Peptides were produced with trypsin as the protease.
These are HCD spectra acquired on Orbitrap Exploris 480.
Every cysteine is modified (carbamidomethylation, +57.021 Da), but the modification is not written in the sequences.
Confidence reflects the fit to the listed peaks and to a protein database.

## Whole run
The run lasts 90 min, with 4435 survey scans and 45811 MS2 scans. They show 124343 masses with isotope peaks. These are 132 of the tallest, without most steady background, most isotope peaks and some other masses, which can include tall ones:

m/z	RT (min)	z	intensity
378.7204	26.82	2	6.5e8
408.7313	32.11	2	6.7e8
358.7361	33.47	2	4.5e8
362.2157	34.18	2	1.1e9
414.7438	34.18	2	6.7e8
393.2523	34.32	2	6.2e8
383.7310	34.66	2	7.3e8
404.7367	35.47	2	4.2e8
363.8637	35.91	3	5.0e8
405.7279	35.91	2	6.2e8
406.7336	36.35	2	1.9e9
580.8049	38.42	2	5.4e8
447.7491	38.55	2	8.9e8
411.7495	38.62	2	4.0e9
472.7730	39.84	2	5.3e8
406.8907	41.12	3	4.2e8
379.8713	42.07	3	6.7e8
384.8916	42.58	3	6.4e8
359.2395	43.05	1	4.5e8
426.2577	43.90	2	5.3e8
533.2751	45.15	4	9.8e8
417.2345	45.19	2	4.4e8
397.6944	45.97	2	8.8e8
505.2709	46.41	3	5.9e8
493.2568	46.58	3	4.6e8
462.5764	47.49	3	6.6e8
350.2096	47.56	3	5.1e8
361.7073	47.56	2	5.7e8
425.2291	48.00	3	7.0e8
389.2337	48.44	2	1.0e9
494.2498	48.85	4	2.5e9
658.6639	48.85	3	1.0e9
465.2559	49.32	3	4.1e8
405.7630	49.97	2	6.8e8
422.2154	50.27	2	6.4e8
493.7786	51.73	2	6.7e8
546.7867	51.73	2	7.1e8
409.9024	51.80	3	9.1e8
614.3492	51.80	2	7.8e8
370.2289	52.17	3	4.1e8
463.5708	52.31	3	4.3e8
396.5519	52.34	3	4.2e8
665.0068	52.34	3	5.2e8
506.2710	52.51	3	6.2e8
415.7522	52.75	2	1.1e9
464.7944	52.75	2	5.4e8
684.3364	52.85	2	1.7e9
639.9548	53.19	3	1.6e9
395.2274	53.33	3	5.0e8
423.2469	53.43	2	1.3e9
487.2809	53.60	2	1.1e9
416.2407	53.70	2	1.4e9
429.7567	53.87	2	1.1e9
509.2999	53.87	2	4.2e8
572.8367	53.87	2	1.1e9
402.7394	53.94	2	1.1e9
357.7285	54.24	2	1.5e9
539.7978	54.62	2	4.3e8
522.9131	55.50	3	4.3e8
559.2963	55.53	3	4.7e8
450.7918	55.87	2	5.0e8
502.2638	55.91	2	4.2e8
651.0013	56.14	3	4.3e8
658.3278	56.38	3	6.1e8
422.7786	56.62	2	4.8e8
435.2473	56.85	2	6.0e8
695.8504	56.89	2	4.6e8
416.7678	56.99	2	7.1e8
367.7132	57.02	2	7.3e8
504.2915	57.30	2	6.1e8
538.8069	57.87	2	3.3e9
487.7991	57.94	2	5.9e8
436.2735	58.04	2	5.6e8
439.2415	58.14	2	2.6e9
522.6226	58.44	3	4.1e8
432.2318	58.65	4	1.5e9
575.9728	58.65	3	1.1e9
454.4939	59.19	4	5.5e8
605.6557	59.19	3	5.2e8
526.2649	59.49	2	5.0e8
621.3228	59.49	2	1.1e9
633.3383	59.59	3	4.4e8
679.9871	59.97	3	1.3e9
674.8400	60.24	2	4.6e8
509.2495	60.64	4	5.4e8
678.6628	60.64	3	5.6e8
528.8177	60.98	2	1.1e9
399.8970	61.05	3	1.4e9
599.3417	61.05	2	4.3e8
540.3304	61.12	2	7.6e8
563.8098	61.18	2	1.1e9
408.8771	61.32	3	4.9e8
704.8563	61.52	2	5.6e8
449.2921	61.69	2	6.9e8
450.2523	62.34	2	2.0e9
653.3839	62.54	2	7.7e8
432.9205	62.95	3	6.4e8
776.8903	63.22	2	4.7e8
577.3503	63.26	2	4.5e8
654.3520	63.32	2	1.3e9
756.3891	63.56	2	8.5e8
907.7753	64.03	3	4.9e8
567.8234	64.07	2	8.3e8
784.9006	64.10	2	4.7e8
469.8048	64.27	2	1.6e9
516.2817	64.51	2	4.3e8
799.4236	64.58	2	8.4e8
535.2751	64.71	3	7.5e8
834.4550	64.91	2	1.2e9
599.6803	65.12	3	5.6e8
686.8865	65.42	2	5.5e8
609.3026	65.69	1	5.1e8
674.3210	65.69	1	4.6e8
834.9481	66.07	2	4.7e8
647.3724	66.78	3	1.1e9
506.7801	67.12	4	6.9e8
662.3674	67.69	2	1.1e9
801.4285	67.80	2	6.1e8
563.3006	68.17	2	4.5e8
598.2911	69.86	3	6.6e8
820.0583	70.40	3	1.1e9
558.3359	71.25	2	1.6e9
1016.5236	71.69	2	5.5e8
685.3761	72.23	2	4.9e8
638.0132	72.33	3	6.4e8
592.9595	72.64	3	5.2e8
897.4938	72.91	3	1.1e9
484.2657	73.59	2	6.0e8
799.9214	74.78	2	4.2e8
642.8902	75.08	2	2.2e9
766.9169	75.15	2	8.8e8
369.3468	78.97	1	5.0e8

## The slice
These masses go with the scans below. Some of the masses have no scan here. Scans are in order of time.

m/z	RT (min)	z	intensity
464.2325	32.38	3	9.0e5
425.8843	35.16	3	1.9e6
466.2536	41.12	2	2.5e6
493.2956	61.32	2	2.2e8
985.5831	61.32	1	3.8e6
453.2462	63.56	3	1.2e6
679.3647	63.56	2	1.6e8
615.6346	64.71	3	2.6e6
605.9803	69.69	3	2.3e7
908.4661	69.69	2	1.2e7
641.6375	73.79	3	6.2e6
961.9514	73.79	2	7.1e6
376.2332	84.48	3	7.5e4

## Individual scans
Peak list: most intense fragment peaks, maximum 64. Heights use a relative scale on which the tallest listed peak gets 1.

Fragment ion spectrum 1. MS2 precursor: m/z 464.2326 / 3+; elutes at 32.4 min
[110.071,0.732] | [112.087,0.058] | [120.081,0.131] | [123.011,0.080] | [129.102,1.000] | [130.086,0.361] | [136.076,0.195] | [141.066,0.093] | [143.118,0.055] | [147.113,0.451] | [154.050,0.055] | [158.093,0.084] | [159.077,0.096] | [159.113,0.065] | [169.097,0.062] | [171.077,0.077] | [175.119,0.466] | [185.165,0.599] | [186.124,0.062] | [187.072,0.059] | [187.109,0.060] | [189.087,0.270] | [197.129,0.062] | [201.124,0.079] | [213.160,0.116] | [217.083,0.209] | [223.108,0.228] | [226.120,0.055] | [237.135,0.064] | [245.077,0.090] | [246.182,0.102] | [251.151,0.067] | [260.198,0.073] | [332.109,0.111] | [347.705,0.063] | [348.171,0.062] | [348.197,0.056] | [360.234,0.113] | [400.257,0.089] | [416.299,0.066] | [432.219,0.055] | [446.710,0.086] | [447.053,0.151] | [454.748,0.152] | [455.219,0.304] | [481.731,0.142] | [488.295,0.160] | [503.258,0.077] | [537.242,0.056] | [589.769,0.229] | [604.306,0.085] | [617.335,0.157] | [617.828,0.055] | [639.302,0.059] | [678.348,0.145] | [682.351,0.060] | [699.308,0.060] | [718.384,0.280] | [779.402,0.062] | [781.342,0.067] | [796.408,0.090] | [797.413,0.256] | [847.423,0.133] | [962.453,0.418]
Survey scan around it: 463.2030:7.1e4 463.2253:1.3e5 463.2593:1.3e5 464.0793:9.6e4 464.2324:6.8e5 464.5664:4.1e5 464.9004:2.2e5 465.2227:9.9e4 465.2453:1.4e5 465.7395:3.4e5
Peak assignments:
185.165	a2
175.119	y1
962.453	y8
718.384	y6
589.769	y10++
488.295	y4
617.335	y5
481.731	y8++
847.423	y7
213.160	b2
360.234	y3
332.109	int SED
158.093	y1-NH3
639.302	y11++
112.087	Imm-R-NH3
537.242	y9-H2O++
Possible sequences:
- LVSEDETEQGKR - 99%

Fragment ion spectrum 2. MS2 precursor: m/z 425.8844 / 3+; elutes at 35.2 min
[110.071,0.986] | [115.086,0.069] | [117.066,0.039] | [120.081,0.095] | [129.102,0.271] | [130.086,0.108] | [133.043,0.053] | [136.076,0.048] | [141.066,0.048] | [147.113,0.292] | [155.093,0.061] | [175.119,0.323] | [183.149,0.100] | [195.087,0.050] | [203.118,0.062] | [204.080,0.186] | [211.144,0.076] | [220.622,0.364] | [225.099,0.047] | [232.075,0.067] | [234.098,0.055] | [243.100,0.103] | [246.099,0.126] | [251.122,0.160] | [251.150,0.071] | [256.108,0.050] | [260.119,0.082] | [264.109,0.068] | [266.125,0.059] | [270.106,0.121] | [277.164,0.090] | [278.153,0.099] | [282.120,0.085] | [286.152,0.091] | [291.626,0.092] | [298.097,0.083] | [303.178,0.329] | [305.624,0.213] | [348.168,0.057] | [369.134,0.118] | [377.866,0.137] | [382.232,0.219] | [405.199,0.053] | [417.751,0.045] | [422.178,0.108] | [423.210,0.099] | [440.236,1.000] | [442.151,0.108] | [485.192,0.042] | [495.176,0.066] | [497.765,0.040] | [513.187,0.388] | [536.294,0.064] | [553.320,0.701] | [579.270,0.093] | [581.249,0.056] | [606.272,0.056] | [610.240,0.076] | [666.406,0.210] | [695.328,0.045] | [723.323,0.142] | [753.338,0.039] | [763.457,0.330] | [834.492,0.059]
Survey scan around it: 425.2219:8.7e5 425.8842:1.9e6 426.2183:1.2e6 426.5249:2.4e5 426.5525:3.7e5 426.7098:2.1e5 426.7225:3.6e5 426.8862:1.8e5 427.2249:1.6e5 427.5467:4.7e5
Peak assignments:
440.236	y3
110.071	Imm-H
553.320	y4
513.187	b5
220.622	y3++
763.457	y6
303.178	y2
175.119	y1
382.232	y6++
305.624	b6++
666.406	y5
204.080	int CA-CO
723.323	b7
377.866	y9+++
369.134	int HCA
442.151	b4
183.149	int PL-CO
423.210	y3-NH3
286.152	y2-NH3
277.164	y4++
282.120	b3
298.097	int HC
610.240	b6
211.144	int PL
251.150	int LH
264.109	b3-H2O
232.075	int CA
495.176	b5-H2O
536.294	y4-NH3
266.125	int HQ
834.492	y7
133.043	Imm-C(cam)
225.099	int SH
695.328	a7
417.751	y7++
485.192	a5
497.765	y8++
117.066	a2
Possible sequences:
- GSHCAPLLHQR - 99%

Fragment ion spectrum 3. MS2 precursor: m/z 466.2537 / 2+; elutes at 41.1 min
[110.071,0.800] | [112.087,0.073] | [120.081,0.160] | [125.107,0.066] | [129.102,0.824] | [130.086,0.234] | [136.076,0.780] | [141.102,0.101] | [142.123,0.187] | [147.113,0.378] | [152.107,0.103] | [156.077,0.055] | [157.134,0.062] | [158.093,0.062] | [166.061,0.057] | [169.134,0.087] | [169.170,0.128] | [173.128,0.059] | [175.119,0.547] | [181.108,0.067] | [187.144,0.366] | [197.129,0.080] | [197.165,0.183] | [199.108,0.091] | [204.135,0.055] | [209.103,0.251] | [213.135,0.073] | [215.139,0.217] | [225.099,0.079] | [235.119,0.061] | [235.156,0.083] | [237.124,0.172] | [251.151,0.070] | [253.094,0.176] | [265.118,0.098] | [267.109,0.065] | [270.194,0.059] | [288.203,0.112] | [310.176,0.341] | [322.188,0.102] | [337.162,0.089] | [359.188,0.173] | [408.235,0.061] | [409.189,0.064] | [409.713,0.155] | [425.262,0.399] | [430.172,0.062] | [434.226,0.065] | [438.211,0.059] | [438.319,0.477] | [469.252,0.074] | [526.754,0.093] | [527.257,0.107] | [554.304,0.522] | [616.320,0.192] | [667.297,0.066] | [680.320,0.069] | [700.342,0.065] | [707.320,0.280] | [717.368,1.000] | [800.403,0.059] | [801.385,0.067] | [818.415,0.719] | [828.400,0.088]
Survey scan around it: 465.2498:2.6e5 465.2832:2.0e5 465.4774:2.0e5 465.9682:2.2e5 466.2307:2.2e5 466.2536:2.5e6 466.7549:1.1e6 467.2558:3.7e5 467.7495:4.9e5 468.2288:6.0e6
Peak assignments:
717.368	y5
110.071	Imm-H
136.076	Imm-Y
818.415	y6
175.119	y1
554.304	y4
425.262	y3
187.144	a2
215.139	b2
359.188	y5++
237.124	int TY-CO
409.713	y6++
288.203	y2
265.118	int TY
197.129	b2-H2O
112.087	Imm-R-NH3
251.151	int HL
801.385	y6-NH3
267.109	int EH
700.342	y5-NH3
430.172	int YEH
158.093	y1-NH3
408.235	y3-NH3
270.194	y2-H2O
800.403	y6-H2O
Possible sequences:
- LTYEHLR - 99%

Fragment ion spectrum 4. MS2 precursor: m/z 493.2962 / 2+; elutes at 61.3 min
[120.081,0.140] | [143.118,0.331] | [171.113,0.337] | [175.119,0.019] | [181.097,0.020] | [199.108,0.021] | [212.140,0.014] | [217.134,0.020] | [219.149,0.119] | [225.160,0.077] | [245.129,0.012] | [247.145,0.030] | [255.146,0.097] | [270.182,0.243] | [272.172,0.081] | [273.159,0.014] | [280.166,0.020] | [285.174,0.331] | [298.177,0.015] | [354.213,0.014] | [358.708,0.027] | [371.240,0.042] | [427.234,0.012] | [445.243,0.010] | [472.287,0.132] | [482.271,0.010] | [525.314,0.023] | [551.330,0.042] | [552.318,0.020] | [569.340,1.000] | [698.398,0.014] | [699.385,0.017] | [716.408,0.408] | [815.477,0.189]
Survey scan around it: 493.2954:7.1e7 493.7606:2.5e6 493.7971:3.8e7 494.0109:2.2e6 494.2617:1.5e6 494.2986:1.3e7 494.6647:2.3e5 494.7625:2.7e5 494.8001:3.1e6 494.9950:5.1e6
Peak assignments:
569.340	y5
716.408	y6
171.113	b2
143.118	a2
285.174	y5++
270.182	b3
815.477	y7
120.081	Imm-F
472.287	y4
219.149	int VF-CO
255.146	y2-NH3
272.172	y2
551.330	y5-H2O
371.240	y3
247.145	int VF
358.708	y6++
199.108	int PT
552.318	y5-NH3
181.097	int PT-H2O
217.134	int FP-CO
280.166	int PTV-H2O
175.119	y1
699.385	y6-NH3
298.177	int PTV
698.398	y6-H2O
354.213	y3-NH3
245.129	int FP
445.243	int VFPT
Possible sequences:
- GIVFPTVPR - 99%

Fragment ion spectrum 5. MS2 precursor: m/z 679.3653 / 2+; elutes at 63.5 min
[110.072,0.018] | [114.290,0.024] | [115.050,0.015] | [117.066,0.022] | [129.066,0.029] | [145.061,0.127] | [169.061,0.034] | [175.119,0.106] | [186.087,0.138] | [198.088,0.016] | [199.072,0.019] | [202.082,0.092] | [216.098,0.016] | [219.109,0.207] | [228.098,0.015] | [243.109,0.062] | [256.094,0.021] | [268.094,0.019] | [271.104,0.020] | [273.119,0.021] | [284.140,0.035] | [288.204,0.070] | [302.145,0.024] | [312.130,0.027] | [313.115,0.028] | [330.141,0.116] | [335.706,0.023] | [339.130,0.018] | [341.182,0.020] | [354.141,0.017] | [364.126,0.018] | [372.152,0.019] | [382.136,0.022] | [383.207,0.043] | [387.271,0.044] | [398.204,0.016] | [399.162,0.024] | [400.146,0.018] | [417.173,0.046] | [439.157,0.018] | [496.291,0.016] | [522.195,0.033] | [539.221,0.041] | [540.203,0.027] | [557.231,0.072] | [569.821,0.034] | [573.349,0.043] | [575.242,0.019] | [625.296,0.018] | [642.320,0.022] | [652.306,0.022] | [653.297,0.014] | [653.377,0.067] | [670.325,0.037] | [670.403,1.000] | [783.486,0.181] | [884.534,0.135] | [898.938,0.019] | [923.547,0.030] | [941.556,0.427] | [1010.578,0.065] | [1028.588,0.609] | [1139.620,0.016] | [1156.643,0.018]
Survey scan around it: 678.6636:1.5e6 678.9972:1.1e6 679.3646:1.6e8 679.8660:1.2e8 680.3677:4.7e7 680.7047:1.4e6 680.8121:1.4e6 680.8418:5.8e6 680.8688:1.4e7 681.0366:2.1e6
Peak assignments:
670.403	y5
1028.588	y9
941.556	y8
783.486	y6
186.087	int GQ
884.534	y7
145.061	b2
330.141	b4
175.119	y1
202.082	b3
557.231	b7-H2O
288.204	y2
653.377	y5-NH3
1010.578	y9-H2O
243.109	int GGQ
417.173	b5
387.271	y3
573.349	y4
383.207	int PWV
284.140	int PW
569.821	y10-H2O++
923.547	y8-H2O
313.115	b4-NH3
312.130	b4-H2O
399.162	b5-H2O
302.145	a4
117.066	a2
273.119	int GQS
575.242	b7
400.146	b5-NH3
1156.643	y10
216.098	int QS
496.291	int IPWV
1139.620	y10-NH3
198.088	int QS-H2O
115.050	int GG
Possible sequences:
- SGGQSGTIPWVLR - 99%

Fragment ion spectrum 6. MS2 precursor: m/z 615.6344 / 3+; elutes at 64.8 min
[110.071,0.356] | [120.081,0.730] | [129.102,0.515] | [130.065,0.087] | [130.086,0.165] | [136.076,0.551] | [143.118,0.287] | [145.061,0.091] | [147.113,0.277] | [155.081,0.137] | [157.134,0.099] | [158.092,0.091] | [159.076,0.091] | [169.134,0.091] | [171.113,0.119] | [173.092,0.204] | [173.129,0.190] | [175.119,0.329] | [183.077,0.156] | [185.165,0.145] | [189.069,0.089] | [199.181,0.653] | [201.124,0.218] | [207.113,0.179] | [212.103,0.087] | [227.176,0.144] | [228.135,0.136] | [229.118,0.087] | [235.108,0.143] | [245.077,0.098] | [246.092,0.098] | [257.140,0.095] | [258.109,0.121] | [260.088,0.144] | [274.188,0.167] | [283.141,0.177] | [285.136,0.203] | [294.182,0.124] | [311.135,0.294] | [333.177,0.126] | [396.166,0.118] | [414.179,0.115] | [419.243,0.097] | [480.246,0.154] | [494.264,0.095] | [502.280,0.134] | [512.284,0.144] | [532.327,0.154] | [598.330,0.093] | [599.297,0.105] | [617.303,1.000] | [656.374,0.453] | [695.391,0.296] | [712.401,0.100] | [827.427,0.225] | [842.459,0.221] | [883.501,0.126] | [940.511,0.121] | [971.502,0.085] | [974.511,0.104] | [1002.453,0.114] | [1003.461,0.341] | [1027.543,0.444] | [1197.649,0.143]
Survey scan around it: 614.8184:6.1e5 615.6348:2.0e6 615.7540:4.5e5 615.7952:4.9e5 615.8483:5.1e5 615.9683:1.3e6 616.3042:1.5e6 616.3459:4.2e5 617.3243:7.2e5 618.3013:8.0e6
Peak assignments:
129.102	y1-H2O
1027.543	y9
110.071	Imm-H
311.135	b4-H2O
147.113	y1
827.427	y7
173.092	a2
130.086	y1-NH3
183.077	b2-H2O
512.284	y4
1197.649	y11
940.511	y8
258.109	b3
712.401	y6
246.092	int GMG
Possible sequences:
- EAGAMGMGISLDSLHIDK - 90%

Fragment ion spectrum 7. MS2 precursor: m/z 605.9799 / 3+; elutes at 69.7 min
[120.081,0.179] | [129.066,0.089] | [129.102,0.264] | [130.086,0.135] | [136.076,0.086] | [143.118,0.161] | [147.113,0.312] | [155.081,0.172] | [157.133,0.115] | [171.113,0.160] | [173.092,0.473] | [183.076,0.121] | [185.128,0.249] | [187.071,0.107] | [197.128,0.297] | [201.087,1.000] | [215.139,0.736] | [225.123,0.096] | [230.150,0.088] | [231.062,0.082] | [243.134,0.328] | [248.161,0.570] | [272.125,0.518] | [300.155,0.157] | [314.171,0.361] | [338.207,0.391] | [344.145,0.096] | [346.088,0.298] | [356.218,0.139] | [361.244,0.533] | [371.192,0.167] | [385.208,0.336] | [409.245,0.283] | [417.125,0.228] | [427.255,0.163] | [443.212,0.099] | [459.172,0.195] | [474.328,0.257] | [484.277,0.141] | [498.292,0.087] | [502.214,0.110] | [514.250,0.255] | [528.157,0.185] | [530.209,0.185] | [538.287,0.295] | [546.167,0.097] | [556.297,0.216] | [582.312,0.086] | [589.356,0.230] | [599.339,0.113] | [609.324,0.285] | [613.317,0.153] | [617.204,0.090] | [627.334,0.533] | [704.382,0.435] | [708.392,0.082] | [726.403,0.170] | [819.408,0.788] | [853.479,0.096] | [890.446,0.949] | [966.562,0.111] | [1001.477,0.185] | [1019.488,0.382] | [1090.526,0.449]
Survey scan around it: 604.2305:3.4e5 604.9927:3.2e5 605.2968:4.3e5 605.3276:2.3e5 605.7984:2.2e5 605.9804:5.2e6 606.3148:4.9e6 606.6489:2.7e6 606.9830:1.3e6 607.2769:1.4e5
Peak assignments:
201.087	int AE
890.446	y8
819.408	y7
215.139	a2
248.161	y2
361.244	y3
627.334	b6
272.125	int AEA
173.092	int AE-CO
1090.526	y10
704.382	y6
338.207	b3-H2O
1019.488	y9
314.171	int LAE
385.208	int LAEA
243.134	b2
147.113	y1
346.088	int DDD
538.287	b5-H2O
609.324	b6-H2O
409.245	b4-H2O
129.102	y1-H2O
474.328	y4
185.128	int LA
589.356	y5
417.125	int ADDD
556.297	b5
459.172	int DDDI
1001.477	y9-H2O
726.403	b7
371.192	int AEAV
427.255	b4
143.118	int AV-CO
171.113	int AV
300.155	int EAV
356.218	b3
130.086	y1-NH3
183.076	int AE-H2O
157.133	int LA-CO
599.339	a6
187.071	int AD
225.123	b2-H2O
344.145	int DDI
230.150	y2-H2O
708.392	b7-H2O
231.062	int DD
Possible sequences:
- EILAEAVAEADDDILTK - 99%

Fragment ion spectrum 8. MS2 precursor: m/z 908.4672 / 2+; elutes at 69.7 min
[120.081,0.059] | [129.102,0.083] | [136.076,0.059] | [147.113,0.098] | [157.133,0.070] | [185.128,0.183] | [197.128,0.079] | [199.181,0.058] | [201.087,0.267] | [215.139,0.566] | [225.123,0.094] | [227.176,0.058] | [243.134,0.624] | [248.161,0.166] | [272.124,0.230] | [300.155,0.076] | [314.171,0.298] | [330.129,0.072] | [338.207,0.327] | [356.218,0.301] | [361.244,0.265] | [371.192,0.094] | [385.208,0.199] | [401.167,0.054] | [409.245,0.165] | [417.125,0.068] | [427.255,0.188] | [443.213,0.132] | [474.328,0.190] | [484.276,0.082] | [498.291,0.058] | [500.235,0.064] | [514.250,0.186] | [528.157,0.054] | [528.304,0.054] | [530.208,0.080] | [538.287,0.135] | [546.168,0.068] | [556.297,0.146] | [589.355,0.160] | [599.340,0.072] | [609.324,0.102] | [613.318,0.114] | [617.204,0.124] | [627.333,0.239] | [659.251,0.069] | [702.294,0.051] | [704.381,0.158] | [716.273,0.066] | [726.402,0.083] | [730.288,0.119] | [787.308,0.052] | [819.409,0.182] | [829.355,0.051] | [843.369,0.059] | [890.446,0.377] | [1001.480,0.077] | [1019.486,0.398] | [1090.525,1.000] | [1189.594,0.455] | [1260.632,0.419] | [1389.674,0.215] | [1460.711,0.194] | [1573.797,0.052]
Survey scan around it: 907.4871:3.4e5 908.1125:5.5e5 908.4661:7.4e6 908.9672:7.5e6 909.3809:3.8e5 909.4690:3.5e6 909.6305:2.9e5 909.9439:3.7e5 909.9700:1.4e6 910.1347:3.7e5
Same neutral mass as scan 7, at another charge and at about the same time. The peaks in common include scan 7's y3, y4, y5, y6, y7, y8, y9 and y10.
Peak assignments:
1090.525	y10
243.134	b2
215.139	a2
1189.594	y11
1260.632	y12
1019.486	y9
890.446	y8
338.207	b3-H2O
356.218	b3
314.171	int LAE
201.087	int AE
361.244	y3
627.333	b6
272.124	int AEA
1389.674	y13
385.208	int LAEA
1460.711	y14
474.328	y4
427.255	b4
185.128	int LA
819.409	y7
248.161	y2
409.245	b4-H2O
589.355	y5
704.381	y6
556.297	b5
538.287	b5-H2O
609.324	b6-H2O
147.113	y1
371.192	int AEAV
225.123	b2-H2O
129.102	y1-H2O
726.402	b7
1001.480	y9-H2O
300.155	int EAV
599.340	a6
157.133	int LA-CO
417.125	int ADDD
199.181	int IL-CO
227.176	int IL
528.304	a5
1573.797	y15
Possible sequences:
- EILAEAVAEADDDILTK - 99%

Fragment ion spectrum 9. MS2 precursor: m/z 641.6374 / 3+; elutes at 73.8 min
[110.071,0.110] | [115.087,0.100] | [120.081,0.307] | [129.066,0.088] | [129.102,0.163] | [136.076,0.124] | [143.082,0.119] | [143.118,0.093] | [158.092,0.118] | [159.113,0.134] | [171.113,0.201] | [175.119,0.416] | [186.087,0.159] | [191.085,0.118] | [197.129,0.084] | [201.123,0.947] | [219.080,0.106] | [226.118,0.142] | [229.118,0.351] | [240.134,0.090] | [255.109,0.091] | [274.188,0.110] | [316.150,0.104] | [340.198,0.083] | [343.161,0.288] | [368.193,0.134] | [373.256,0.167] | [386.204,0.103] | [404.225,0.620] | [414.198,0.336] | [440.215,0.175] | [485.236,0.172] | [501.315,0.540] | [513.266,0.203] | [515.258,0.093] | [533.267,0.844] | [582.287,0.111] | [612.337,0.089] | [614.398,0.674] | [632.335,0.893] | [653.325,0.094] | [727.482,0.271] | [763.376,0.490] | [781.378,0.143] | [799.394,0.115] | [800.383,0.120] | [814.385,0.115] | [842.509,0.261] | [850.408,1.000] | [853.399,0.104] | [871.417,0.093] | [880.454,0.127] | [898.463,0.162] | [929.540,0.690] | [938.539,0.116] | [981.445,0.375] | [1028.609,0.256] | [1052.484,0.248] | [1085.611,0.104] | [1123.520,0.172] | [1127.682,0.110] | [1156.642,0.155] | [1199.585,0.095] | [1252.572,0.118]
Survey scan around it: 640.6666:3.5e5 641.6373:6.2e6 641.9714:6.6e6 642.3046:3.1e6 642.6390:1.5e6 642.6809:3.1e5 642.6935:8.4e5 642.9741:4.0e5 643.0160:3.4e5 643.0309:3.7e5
Peak assignments:
850.408	y8
201.123	a2
632.335	y6
533.267	y5
404.225	y4
763.376	y7
175.119	y1
981.445	y9
229.118	b2
414.198	b4
343.161	b3
1052.484	y10
1123.520	y11
485.236	b5
186.087	int NA
800.383	b8
143.082	int AA
191.085	int MS-CO
158.092	y1-NH3
1252.572	y12
219.080	int MS
316.150	int SVE
853.399	b9-H2O
386.204	a4
115.087	int AA-CO
653.325	b7-H2O
871.417	b9
515.258	y5-H2O
Possible sequences:
- DLNAASVEAAMSMVEGTAR - 99%

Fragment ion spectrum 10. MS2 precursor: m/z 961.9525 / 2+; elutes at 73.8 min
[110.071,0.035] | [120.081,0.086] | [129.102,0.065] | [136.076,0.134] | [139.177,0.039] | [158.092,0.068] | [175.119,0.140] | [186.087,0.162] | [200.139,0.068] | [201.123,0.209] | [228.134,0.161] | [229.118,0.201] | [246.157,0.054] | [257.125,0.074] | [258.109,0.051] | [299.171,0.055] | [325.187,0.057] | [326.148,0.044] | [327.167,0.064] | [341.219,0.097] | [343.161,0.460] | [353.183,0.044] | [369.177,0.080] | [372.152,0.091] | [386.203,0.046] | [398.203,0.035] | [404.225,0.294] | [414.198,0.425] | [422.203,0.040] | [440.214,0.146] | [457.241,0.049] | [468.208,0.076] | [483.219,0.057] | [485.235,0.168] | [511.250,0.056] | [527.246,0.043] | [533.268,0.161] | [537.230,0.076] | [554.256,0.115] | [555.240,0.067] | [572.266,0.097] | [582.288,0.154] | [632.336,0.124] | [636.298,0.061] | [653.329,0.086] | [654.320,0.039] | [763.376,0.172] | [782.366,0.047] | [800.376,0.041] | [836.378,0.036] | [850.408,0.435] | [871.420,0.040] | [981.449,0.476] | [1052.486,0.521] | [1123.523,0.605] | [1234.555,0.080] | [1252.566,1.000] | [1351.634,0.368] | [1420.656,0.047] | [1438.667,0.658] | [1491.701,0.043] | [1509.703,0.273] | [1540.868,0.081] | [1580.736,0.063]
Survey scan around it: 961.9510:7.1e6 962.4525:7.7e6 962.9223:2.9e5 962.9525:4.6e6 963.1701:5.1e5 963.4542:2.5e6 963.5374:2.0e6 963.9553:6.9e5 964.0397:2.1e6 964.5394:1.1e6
Same neutral mass as scan 9, in a different charge state and at about the same time. Recurring here: that scan's y5, y6, y7, y8, y9, y10, y11 and y12.
Peak assignments:
1252.566	y12
1438.667	y14
1123.523	y11
1052.486	y10
981.449	y9
343.161	b3
850.408	y8
414.198	b4
1351.634	y13
404.225	y4
1509.703	y15
201.123	a2
229.118	b2
763.376	y7
485.235	b5
186.087	int NA
228.134	int LN
533.268	y5
175.119	y1
632.336	y6
554.256	b6-H2O
572.266	b6
653.329	b7-H2O
1234.555	y12-H2O
468.208	b5-NH3
257.125	int NAA
200.139	int LN-CO
158.092	y1-NH3
555.240	b6-NH3
1580.736	y16
299.171	int LNA
246.157	y2
457.241	a5
1420.656	y14-H2O
782.366	b8-H2O
386.203	a4
1491.701	y15-H2O
800.376	b8
871.420	b9
Possible sequences:
- DLNAASVEAAMSMVEGTAR - 99%

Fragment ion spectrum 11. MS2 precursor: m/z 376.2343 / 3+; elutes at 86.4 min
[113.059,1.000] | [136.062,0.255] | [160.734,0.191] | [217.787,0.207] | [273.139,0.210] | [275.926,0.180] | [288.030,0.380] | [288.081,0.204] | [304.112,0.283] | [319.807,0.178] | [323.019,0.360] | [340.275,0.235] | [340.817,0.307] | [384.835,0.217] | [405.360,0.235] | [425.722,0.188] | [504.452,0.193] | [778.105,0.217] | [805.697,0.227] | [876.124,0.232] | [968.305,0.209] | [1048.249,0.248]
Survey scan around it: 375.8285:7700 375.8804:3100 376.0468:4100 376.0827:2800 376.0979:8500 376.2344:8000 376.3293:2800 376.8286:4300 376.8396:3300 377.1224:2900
Peak assignments: none
Possible sequences: unknown

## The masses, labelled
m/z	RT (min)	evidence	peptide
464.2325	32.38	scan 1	LVSEDETEQGKR
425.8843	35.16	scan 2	GSHCAPLLHQR
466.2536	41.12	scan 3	LTYEHLR
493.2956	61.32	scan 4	GIVFPTVPR
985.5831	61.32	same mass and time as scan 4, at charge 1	GIVFPTVPR
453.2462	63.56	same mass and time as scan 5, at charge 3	SGGQSGTIPWVLR
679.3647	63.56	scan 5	SGGQSGTIPWVLR
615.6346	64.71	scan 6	EAGAMGMGISLDSLHIDK
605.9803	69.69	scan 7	EILAEAVAEADDDILTK
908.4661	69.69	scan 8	EILAEAVAEADDDILTK
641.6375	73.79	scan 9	DLNAASVEAAMSMVEGTAR
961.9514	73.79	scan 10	DLNAASVEAAMSMVEGTAR
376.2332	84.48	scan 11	unknown